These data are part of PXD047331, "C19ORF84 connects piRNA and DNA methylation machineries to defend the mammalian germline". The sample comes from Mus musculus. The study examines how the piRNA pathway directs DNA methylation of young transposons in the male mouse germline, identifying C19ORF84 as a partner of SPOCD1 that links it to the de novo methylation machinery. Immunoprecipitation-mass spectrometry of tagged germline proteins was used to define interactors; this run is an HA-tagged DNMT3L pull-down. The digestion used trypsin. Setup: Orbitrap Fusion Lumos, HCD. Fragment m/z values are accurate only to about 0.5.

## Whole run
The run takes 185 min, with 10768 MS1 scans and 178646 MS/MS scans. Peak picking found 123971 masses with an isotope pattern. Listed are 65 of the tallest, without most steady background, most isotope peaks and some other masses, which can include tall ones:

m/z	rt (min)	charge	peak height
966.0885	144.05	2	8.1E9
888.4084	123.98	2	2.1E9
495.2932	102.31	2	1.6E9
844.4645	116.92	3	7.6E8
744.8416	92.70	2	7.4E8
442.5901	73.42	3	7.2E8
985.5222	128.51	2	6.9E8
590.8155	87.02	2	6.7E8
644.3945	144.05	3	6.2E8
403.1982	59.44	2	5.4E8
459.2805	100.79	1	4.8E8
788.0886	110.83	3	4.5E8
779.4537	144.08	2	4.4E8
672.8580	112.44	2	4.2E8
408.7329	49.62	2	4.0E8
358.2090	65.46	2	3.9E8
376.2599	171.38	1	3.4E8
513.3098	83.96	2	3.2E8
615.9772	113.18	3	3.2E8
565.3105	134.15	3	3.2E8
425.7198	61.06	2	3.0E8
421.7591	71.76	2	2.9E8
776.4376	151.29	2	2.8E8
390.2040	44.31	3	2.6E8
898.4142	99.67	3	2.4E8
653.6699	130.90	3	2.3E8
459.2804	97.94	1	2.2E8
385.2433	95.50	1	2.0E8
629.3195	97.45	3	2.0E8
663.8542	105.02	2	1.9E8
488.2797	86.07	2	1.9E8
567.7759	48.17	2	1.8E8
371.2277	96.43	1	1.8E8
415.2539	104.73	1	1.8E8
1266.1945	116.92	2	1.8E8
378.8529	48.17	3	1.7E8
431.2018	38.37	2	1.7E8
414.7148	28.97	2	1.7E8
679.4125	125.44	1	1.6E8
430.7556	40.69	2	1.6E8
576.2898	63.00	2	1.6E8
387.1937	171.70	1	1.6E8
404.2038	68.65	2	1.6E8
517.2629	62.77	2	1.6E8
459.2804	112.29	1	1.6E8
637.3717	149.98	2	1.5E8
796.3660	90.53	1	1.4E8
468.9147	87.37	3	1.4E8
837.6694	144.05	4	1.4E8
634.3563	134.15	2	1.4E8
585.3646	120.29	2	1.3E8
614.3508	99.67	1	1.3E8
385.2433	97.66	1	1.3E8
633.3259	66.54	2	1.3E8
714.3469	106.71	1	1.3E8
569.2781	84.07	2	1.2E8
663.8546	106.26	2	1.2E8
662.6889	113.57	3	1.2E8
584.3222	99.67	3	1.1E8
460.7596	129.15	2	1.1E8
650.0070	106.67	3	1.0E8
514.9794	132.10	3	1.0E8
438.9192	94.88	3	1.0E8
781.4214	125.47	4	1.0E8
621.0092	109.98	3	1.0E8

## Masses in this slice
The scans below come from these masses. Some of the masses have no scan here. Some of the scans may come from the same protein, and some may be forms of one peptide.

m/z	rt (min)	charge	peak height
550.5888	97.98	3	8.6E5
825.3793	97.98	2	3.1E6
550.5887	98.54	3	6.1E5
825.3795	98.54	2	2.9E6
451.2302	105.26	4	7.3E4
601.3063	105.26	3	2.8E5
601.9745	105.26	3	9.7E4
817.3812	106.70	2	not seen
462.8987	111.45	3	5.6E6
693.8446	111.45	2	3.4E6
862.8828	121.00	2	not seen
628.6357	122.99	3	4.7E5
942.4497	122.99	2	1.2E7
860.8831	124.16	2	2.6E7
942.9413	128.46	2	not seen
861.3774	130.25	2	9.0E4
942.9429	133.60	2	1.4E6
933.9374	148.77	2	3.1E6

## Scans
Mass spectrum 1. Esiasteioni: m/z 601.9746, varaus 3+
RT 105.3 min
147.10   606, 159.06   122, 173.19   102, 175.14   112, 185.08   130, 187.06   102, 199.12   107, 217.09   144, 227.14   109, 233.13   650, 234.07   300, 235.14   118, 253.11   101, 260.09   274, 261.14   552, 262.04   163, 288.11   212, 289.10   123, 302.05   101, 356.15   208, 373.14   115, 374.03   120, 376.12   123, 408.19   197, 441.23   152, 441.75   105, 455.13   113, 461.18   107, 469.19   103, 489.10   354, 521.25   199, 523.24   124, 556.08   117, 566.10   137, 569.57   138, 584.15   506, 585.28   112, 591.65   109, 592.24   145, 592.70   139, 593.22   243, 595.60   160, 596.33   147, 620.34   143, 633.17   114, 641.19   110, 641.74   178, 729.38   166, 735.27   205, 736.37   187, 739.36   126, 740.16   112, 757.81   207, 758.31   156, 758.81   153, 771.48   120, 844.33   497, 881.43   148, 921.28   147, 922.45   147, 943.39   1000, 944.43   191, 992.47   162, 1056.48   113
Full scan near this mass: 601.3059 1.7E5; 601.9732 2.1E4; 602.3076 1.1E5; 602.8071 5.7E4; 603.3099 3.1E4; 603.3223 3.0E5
Likeliest peptide: TWKDHAAAWDVIFNK selected as M+2
Probability: 99%
Next best: n/a
Annotated peaks:
- 147.10: y1
- 261.14: y2
- 260.09: a2
- 288.11: b2
- 757.81: y13^2+
- 735.27: y6
- 521.25: y4
- 408.19: y3
- 641.74: b11^2+
- 992.47: y8
- 595.60: precursor-H2O^3+
- 441.23: b8^2+
- 881.43: b8
- 592.24: b10^2+
- 620.34: y5
- 739.36: b6
- 159.06: W immonium
- 771.48: b13^2+
- 461.18: y7^2+

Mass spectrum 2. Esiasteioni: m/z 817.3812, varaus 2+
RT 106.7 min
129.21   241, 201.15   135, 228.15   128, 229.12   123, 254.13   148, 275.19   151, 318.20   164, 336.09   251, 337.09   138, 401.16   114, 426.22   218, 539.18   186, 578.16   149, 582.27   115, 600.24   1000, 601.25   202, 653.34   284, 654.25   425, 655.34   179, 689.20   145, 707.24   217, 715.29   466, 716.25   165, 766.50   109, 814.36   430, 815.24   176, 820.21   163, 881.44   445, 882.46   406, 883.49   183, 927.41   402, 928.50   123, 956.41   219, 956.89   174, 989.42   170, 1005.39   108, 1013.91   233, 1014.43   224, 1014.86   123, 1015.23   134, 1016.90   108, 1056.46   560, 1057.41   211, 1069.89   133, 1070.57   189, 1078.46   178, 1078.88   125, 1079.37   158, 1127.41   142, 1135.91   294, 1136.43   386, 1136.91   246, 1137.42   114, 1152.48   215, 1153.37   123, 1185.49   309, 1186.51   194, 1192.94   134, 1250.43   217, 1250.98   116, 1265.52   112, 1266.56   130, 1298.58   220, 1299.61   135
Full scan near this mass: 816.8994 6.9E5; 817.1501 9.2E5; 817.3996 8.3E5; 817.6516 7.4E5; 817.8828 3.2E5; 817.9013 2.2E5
Likeliest peptide: MGM[+15.9949]LEEIVDPEAQR
Probability: 80%
Next best: M[+15.9949]GMLEEIVDPEAQR, probability 20%
Annotated peaks (best match):
- 600.24: y5
- 1056.46: y9
- 715.29: y6
- 814.36: y7
- 927.41: y8
- 1185.49: y10
- 336.09: b3
- 1298.58: y11
- 707.24: b6
- 1057.41: y9 M+1
- 601.25: y5 M+1
- 1186.51: y10 M+1
- 815.24: y7 M+1
- 716.25: y6 M+1
- 820.21: b7
- 578.16: b5
- 689.20: b6-H2O
- 1299.61: y11 M+1
- 928.50: y8 M+1
- 582.27: y5-H2O

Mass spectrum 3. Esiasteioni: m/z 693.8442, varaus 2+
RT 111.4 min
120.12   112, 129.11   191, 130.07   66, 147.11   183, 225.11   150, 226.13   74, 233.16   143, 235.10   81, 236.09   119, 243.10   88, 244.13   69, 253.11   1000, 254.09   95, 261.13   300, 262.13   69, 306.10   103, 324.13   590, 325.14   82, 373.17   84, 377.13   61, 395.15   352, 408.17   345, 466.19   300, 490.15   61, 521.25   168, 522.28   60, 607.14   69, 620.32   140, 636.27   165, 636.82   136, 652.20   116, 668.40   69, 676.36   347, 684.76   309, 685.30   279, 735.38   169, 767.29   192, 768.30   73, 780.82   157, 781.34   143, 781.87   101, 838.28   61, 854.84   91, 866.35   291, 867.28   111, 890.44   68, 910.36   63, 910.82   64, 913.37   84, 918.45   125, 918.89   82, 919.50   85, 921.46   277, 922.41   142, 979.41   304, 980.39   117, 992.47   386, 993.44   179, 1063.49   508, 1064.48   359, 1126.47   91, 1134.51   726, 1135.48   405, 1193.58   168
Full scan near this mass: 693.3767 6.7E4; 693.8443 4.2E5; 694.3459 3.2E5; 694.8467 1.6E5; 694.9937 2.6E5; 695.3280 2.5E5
Likeliest peptide: DHAAAWDVIFNK
Probability: 99%
Next best: n/a
Annotated peaks:
- 253.11: b2
- 1134.51: y10
- 324.13: b3
- 1063.49: y9
- 1135.48: y10 M+1
- 992.47: y8
- 1064.48: y9 M+1
- 395.15: b4
- 408.17: y3
- 684.76: precursor-H2O^2+
- 979.41: b9
- 261.13: y2
- 466.19: b5
- 866.35: b8
- 921.46: y7
- 767.29: b7
- 129.11: y1-H2O
- 147.11: y1
- 993.44: y8 M+1
- 735.38: y6
- 521.25: y4
- 636.27: y11^2+
- 225.11: a2
- 922.41: y7 M+1
- 620.32: y5
- 236.09: b2-NH3
- 980.39: b9 M+1
- 652.20: b6
- 120.12: F immonium
- 867.28: b8 M+1
- 306.10: b3-H2O
- 1126.47: b10
- 243.10: y2-H2O
- 235.10: b2-H2O
- 768.30: b7 M+1
- 490.15: b9^2+
- 377.13: b4-H2O
- 838.28: a8
- 522.28: y4 M+1

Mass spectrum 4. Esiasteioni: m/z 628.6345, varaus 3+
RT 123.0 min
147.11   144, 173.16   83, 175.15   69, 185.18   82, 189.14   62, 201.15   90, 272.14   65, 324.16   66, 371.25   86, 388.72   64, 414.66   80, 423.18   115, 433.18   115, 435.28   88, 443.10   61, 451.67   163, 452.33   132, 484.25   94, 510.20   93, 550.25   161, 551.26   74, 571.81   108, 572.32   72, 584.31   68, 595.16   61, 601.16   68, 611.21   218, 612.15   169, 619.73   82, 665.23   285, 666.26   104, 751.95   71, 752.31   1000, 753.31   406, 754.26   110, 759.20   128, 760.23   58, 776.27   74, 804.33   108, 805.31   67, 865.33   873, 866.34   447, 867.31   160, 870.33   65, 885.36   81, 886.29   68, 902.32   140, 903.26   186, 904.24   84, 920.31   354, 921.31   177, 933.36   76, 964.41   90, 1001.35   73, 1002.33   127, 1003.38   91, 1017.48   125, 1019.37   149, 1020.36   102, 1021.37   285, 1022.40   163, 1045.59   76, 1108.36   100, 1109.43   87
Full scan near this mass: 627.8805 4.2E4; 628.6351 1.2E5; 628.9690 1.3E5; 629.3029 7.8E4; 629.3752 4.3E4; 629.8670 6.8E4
Likeliest peptide: QQNSGNFSGVISDDLFR
Probability: 99%
Next best: n/a
Annotated peaks:
- 752.31: y6
- 865.33: y7
- 866.34: y7 M+1
- 753.31: y6 M+1
- 920.31: b9
- 665.23: y5
- 1021.37: y9
- 611.21: b6-H2O
- 903.26: b9-NH3
- 921.31: b9 M+1
- 451.67: b9-H2O^2+
- 1022.40: y9 M+1
- 550.25: y4
- 1019.37: b10
- 902.32: b9-H2O
- 759.20: b7-NH3
- 1002.33: b10-NH3
- 423.18: b8-H2O^2+
- 433.18: y7^2+
- 666.26: y5 M+1
- 1020.36: b10 M+1
- 1108.36: y10
- 510.20: b10^2+
- 1003.38: b10-NH3 M+1
- 964.41: y8
- 435.28: y3
- 1109.43: y10 M+1
- 904.24: b9-NH3 M+1
- 776.27: b7
- 551.26: y4 M+1
- 1001.35: b10-H2O
- 175.15: y1
- 760.23: b7-NH3 M+1

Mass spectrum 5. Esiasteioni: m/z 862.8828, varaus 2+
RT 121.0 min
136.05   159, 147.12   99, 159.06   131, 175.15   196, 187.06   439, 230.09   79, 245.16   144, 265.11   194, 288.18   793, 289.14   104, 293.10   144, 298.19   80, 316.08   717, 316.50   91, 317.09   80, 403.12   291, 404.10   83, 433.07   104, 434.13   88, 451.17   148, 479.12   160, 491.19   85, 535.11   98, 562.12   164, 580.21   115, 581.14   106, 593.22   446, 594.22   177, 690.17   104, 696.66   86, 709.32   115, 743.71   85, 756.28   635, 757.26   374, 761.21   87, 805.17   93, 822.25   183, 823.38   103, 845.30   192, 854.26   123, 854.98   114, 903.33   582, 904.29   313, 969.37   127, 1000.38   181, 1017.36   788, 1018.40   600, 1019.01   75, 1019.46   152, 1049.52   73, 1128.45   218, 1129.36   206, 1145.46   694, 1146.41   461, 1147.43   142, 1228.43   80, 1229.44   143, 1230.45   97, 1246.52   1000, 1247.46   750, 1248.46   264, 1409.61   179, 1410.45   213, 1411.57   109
Likeliest peptide: ADEYTQNFYW[+3.9949]DLR
Probability: 90%
Next best: n/a
Annotated peaks:
- 1246.52: y9
- 288.18: y2
- 1017.36: y7
- 1247.46: y9 M+1
- 316.08: b3
- 1145.46: y8
- 756.28: y5
- 1018.40: y7 M+1
- 903.33: y6
- 1146.41: y8 M+1
- 593.22: y4
- 187.06: b2
- 757.26: y5 M+1
- 904.29: y6 M+1
- 403.12: y3
- 1128.45: y8-NH3
- 175.15: y1
- 822.25: b7
- 1000.38: y7-NH3
- 1409.61: y10
- 594.22: y4 M+1
- 562.12: b5-H2O
- 479.12: b4
- 136.05: Y immonium
- 451.17: a4
- 1229.44: y9-NH3
- 159.06: a2
- 969.37: b8
- 580.21: b5
- 690.17: b6-H2O
- 823.38: b7 M+1
- 1230.45: y9-NH3 M+1
- 805.17: b7-NH3
- 404.10: y3 M+1
- 298.19: b3-H2O

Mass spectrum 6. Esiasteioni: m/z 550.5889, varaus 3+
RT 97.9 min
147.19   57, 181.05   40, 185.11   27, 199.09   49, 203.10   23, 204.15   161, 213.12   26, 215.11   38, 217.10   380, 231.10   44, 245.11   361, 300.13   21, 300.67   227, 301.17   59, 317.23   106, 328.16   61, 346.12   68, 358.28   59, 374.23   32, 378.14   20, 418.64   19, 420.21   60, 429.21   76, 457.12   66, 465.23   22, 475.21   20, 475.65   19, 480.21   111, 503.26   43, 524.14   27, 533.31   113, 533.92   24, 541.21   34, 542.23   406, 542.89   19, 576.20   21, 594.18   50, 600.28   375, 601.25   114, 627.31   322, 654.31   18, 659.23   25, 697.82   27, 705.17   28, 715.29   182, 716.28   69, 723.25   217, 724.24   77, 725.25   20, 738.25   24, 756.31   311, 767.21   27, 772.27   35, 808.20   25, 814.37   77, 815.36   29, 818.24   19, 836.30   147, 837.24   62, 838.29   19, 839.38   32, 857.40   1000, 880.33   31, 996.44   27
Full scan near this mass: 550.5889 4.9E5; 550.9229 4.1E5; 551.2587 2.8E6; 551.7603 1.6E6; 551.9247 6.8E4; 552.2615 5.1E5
Likeliest peptide: M[+15.9949]GM[+15.9949]LEEIVDPEAQR
Probability: 99%
Next best: n/a
Annotated peaks:
- 600.28: y5
- 300.67: y5^2+
- 723.25: b6
- 715.29: y6
- 836.30: b7
- 601.25: y5 M+1
- 724.24: b6 M+1
- 814.37: y7
- 716.28: y6 M+1
- 837.24: b7 M+1
- 594.18: b5
- 503.26: y4
- 374.23: y3
- 815.36: y7 M+1
- 738.25: b13^2+
- 465.23: b4
- 576.20: b5-H2O

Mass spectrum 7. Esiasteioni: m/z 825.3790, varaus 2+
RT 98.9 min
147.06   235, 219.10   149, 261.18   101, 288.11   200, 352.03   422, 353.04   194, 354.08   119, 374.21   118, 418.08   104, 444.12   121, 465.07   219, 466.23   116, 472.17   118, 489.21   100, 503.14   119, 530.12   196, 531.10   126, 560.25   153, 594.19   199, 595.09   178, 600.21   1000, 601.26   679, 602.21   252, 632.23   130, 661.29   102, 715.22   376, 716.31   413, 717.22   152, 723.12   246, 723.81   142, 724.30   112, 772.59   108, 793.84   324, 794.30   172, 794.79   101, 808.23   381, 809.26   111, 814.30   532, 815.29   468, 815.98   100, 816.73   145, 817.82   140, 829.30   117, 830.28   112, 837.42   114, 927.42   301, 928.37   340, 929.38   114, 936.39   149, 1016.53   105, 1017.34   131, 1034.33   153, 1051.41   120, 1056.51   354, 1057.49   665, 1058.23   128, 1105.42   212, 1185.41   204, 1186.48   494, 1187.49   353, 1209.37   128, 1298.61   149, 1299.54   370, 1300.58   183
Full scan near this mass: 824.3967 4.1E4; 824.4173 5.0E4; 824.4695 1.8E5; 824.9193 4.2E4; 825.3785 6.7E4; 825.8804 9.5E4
Same neutral mass as scan 6, at another charge. Shared peaks include scan 6's b4, b5, b6, y3, y4, y5, y6 and y7.
Likeliest peptide: M[+15.9949]GM[+15.9949]LEEIVDPEAQR
Probability: 99%
Next best: n/a
Annotated peaks:
- 600.21: y5
- 814.30: y7
- 352.03: b3
- 715.22: y6
- 1056.51: y9
- 927.42: y8
- 723.12: b6
- 465.07: b4
- 1185.41: y10
- 594.19: b5
- 1298.61: y11
- 503.14: y4
- 374.21: y3

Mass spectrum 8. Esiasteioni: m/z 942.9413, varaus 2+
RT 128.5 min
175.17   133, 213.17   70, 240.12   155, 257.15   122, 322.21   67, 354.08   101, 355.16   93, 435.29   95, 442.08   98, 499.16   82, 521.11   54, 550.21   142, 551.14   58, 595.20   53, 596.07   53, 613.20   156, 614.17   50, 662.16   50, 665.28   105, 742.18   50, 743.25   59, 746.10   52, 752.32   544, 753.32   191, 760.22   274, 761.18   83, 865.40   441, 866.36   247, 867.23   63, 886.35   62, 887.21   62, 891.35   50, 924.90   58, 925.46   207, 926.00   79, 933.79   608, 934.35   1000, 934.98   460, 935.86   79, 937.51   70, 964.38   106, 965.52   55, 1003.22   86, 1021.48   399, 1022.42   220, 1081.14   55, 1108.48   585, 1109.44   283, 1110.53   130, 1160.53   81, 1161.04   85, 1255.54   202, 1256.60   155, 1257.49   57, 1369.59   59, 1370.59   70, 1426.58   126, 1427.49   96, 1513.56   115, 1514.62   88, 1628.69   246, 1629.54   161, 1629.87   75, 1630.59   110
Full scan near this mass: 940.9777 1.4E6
Against scan 4, the neutral mass is about 0.99 Da heavier. Recurring here: scan 4's y3, y4, y5, y6, y7, y8, y9 and y10.
Likeliest peptide: QQN[+0.9840]SGNFSGVISDDLFR
Probability: 98%
Next best: n/a
Annotated peaks:
- 934.35: precursor-H2O^2+
- 1108.48: y10
- 752.32: y6
- 865.40: y7
- 1021.48: y9
- 1109.44: y10 M+1
- 760.22: b7-NH3
- 866.36: y7 M+1
- 1628.69: y15
- 1022.42: y9 M+1
- 1255.54: y11
- 753.32: y6 M+1
- 1629.54: y15 M+1
- 613.20: b6-NH3
- 240.12: b2-NH3
- 1256.60: y11 M+1
- 550.21: y4
- 175.17: y1
- 1426.58: y13
- 257.15: b2
- 1513.56: y14
- 964.38: y8
- 665.28: y5
- 354.08: b3-H2O
- 442.08: b4-NH3
- 1427.49: y13 M+1
- 435.29: y3
- 1514.62: y14 M+1
- 761.18: b7-NH3 M+1
- 499.16: b5-NH3
- 322.21: y2
- 1369.59: y12
- 551.14: y4 M+1
- 965.52: y8 M+1
- 614.17: b6-NH3 M+1

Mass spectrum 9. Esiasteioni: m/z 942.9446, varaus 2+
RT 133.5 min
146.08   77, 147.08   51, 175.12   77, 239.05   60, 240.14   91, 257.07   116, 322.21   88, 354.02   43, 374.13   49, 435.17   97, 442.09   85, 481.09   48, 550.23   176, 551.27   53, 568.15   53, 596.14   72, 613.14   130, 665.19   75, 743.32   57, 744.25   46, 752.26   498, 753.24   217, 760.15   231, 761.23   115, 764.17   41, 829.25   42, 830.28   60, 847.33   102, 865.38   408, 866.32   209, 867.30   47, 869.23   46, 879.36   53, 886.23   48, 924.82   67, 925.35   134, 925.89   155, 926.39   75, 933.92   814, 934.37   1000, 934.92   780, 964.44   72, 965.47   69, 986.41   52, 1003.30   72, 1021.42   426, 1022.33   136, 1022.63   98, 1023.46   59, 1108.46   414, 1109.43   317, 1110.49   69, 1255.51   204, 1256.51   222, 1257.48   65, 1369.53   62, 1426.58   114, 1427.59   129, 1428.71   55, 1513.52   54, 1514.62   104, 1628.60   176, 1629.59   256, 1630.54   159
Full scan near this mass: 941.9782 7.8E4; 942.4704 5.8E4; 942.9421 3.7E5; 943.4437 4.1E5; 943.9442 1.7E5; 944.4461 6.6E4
The same precursor as scan 8, but 5 min later. Recurring here: that scan's y8, y9, y10, y11, y12, y13, y14 and y15.
Likeliest peptide: QQN[+0.9840]SGNFSGVISDDLFR
Probability: 80%
Next best: QQNSGN[+0.9840]FSGVISDDLFR, probability 15%
Annotated peaks (best match):
- 933.92: precursor-H2O^2+
- 752.26: y6
- 1021.42: y9
- 1108.46: y10
- 865.38: y7
- 1109.43: y10 M+1
- 760.15: b7-NH3
- 753.24: y6 M+1
- 866.32: y7 M+1
- 1255.51: y11
- 1628.60: y15
- 550.23: y4
- 1022.33: y9 M+1
- 613.14: b6-NH3
- 257.07: b2
- 761.23: b7-NH3 M+1
- 1426.58: y13
- 847.33: y7-H2O
- 435.17: y3
- 240.14: b2-NH3
- 322.21: y2
- 442.09: b4-NH3
- 175.12: y1
- 665.19: y5
- 964.44: y8
- 1003.30: b10-NH3
- 1369.53: y12
- 239.05: b2-H2O
- 1513.52: y14
- 551.27: y4 M+1
- 879.36: y16^2+
- 354.02: b3-H2O

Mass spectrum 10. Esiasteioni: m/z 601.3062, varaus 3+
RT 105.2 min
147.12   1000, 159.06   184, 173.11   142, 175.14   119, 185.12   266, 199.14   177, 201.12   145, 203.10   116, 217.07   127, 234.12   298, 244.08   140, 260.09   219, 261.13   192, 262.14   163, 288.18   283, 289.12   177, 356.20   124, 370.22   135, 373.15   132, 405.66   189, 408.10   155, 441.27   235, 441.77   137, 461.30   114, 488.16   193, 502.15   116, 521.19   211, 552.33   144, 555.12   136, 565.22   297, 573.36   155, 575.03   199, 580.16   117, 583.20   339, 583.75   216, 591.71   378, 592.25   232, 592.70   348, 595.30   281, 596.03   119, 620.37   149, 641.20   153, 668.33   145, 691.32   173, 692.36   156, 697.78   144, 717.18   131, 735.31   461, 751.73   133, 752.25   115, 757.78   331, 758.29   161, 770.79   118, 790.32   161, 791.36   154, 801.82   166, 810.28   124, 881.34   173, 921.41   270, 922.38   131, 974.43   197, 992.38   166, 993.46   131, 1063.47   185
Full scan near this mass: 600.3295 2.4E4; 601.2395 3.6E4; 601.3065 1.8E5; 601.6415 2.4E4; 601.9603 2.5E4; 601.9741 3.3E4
Relative to scan 3, the neutral mass is about 415.22 Da heavier. Recurring here: scan 3's y2, y3, y4, y5, y6, y7, y8 and y9. Moved by the same mass, divided by the ion's charge: that scan's b2 to 668.33 (b5 here), b4 to 810.28 (b7 here), b5 to 881.34 (b8 here), b9^2+ to 697.78 (b12^2+ here).
Likeliest peptide: TWKDHAAAWDVIFNK
Probability: 99%
Next best: n/a
Annotated peaks:
- 147.12: y1
- 735.31: y6
- 591.71: b10^2+
- 583.20: b10-H2O^2+ or b10-NH3^2+
- 757.78: y13^2+
- 595.30: precursor-H2O^3+
- 921.41: y7
- 441.27: b8^2+
- 260.09: a2
- 521.19: y4
- 261.13: y2
- 405.66: b7^2+
- 1063.47: y9
- 159.06: W immonium
- 881.34: b8
- 992.38: y8
- 408.10: y3
- 641.20: b11^2+
- 620.37: y5
- 668.33: b5
- 697.78: b12^2+
- 244.08: y2-NH3
- 370.22: b6^2+
- 922.38: y7 M+1
- 993.46: y8 M+1
- 810.28: b7
- 461.30: y7^2+

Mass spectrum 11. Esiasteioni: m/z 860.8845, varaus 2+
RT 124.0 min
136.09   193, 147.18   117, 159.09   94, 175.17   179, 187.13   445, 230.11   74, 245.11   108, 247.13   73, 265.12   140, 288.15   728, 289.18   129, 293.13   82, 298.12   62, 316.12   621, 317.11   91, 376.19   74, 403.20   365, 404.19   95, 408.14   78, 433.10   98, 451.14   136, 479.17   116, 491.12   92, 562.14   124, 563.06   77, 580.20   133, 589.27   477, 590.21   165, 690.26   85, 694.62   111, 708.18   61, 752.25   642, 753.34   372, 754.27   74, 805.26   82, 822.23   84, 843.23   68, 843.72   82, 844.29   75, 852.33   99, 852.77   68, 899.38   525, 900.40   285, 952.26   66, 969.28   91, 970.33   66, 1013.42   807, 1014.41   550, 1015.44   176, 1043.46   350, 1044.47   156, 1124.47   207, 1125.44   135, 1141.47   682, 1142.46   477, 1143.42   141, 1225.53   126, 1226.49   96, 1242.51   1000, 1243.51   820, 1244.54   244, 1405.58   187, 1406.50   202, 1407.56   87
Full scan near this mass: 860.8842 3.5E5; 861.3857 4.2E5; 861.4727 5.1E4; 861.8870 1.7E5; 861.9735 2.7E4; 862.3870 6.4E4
Compared with scan 5, the neutral mass is about 4.00 Da lighter. Shared peaks include that scan's b3, b4, b5, b7, b8, y1, y2 and y3. Moved by the same mass: that scan's y4 to 589.27, y5 to 752.25, y6 to 899.38, y7 to 1013.42, y8 to 1141.47.
Likeliest peptide: ADEYTQNFYWDLR
Probability: 99%
Next best: n/a
Annotated peaks:
- 1242.51: y9
- 1243.51: y9 M+1
- 1013.42: y7
- 288.15: y2
- 1141.47: y8
- 752.25: y5
- 316.12: b3
- 1014.41: y7 M+1
- 899.38: y6
- 589.27: y4
- 1142.46: y8 M+1
- 187.13: b2
- 753.34: y5 M+1
- 403.20: y3
- 900.40: y6 M+1
- 1124.47: y8-NH3
- 1406.50: y10 M+1
- 136.09: Y immonium
- 1405.58: y10
- 175.17: y1
- 590.21: y4 M+1
- 451.14: a4
- 1125.44: y8-NH3 M+1
- 580.20: b5
- 1225.53: y9-NH3
- 562.14: b5-H2O
- 479.17: b4
- 1226.49: y9-NH3 M+1
- 404.19: y3 M+1
- 159.09: W immonium
- 969.28: b8
- 690.26: b6-H2O
- 822.23: b7
- 805.26: b7-NH3
- 852.77: precursor-NH3^2+
- 970.33: b8 M+1
- 952.26: b8-NH3
- 298.12: b3-H2O
- 708.18: b6

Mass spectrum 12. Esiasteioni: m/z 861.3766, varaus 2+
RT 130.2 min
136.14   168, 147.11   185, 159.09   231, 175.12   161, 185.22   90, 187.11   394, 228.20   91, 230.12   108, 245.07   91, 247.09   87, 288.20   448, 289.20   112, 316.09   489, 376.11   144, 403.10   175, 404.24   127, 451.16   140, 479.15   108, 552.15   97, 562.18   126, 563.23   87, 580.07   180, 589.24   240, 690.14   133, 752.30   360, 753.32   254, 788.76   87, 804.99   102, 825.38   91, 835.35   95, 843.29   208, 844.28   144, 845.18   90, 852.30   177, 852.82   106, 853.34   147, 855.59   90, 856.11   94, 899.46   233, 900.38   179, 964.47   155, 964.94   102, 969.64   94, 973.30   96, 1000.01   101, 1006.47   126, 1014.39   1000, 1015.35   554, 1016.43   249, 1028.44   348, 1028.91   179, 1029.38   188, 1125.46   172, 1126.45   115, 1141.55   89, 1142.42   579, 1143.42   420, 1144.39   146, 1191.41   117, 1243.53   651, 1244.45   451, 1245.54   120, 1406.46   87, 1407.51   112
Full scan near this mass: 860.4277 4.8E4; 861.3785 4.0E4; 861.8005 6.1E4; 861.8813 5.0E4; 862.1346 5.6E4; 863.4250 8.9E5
Against scan 11, the neutral mass is about 0.98 Da heavier. The peaks in common include that scan's b4, b5, y1, y2, y3, y4, y5 and y6.
Likeliest peptide: ADEYTQN[+0.9840]FYWDLR
Probability: 90%
Next best: n/a
Annotated peaks:
- 1014.39: y7
- 1243.53: y9
- 1142.42: y8
- 1015.35: y7 M+1
- 316.09: b3
- 1244.45: y9 M+1
- 288.20: y2
- 1143.42: y8 M+1
- 187.11: b2
- 752.30: y5
- 589.24: y4
- 899.46: y6
- 580.07: b5
- 852.30: precursor-H2O^2+
- 403.10: y3
- 1125.46: y8-NH3
- 136.14: Y immonium
- 175.12: y1
- 451.16: a4
- 690.14: b6-H2O
- 562.18: b5-H2O
- 1126.45: y8-NH3 M+1
- 479.15: b4
- 552.15: a5
- 1406.46: y10 or a11

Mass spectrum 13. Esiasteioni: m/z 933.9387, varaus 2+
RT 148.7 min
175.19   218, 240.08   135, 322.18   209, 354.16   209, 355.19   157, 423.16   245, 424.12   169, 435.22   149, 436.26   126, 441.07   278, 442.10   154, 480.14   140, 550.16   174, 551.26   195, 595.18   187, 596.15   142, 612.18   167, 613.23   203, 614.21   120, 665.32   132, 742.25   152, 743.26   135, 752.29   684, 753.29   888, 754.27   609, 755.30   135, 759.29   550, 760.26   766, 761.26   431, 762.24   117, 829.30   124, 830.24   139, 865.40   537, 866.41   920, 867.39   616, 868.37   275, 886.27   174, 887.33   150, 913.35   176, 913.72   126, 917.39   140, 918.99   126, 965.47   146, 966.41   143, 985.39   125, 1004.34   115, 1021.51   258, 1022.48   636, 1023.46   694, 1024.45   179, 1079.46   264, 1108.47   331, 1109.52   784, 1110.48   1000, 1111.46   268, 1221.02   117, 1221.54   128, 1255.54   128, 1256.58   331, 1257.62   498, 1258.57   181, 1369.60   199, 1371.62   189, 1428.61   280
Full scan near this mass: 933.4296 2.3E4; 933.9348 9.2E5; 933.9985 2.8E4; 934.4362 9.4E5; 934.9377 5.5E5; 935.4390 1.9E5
Relative to scan 4, the neutral mass is about 17.02 Da lighter. Shared peaks include that scan's y1, y3, y4, y5, y6, y7, y9 and y10. Moved by the same mass: that scan's b7 to 759.29.
Likeliest peptide: [-17.0265]-QQNSGNFSGVISDDLFR
Probability: 99%
Next best: n/a
Annotated peaks:
- 752.29: y6
- 759.29: b7
- 865.40: y7
- 1108.47: y10
- 441.07: b4
- 1021.51: y9
- 423.16: b4-H2O
- 175.19: y1
- 322.18: y2
- 354.16: b3
- 1369.60: y12
- 595.18: b6-NH3
- 886.27: b9-NH3
- 550.16: y4
- 612.18: b6
- 742.25: b7-NH3
- 435.22: y3
- 480.14: b5-H2O
- 240.08: b2
- 665.32: y5
- 1255.54: y11
- 985.39: b10-NH3
- 829.30: b8-NH3

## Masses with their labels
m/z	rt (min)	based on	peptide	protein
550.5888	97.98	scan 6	M[+15.9949]GM[+15.9949]LEEIVDPEAQR	Cyp11a1
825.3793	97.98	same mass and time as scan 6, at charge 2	M[+15.9949]GM[+15.9949]LEEIVDPEAQR	Cyp11a1
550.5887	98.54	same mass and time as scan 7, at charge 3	M[+15.9949]GM[+15.9949]LEEIVDPEAQR	Cyp11a1
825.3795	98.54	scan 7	M[+15.9949]GM[+15.9949]LEEIVDPEAQR	Cyp11a1
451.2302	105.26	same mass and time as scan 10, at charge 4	TWKDHAAAWDVIFNK	Cyp11a1
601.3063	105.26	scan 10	TWKDHAAAWDVIFNK	Cyp11a1
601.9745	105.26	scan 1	TWKDHAAAWDVIFNK selected as M+2	Cyp11a1
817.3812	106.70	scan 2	MGM[+15.9949]LEEIVDPEAQR (site uncertain)	Cyp11a1
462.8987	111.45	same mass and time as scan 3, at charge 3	DHAAAWDVIFNK	Cyp11a1
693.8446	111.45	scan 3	DHAAAWDVIFNK	Cyp11a1
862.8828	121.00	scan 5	ADEYTQNFYW[+3.9949]DLR	Cyp11a1
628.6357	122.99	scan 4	QQNSGNFSGVISDDLFR	Cyp11a1
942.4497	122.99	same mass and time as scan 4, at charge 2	QQNSGNFSGVISDDLFR	Cyp11a1
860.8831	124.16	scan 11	ADEYTQNFYWDLR	Cyp11a1
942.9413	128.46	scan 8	QQN[+0.9840]SGNFSGVISDDLFR	Cyp11a1
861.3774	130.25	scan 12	ADEYTQN[+0.9840]FYWDLR	Cyp11a1
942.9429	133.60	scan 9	QQN[+0.9840]SGNFSGVISDDLFR (site uncertain)	Cyp11a1
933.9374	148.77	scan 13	[-17.0265]-QQNSGNFSGVISDDLFR	Cyp11a1

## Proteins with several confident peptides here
- Scans 1, 2, 3, 4, 5, 6, 7, 8, 9, 10, 11, 12 and 13: 5 peptides of Cholesterol side-chain cleavage enzyme, mitochondrial (Cyp11a1, Q9QZ82). These scans cover residues 185-201, 216-229 and 259-286 of its 526 residues.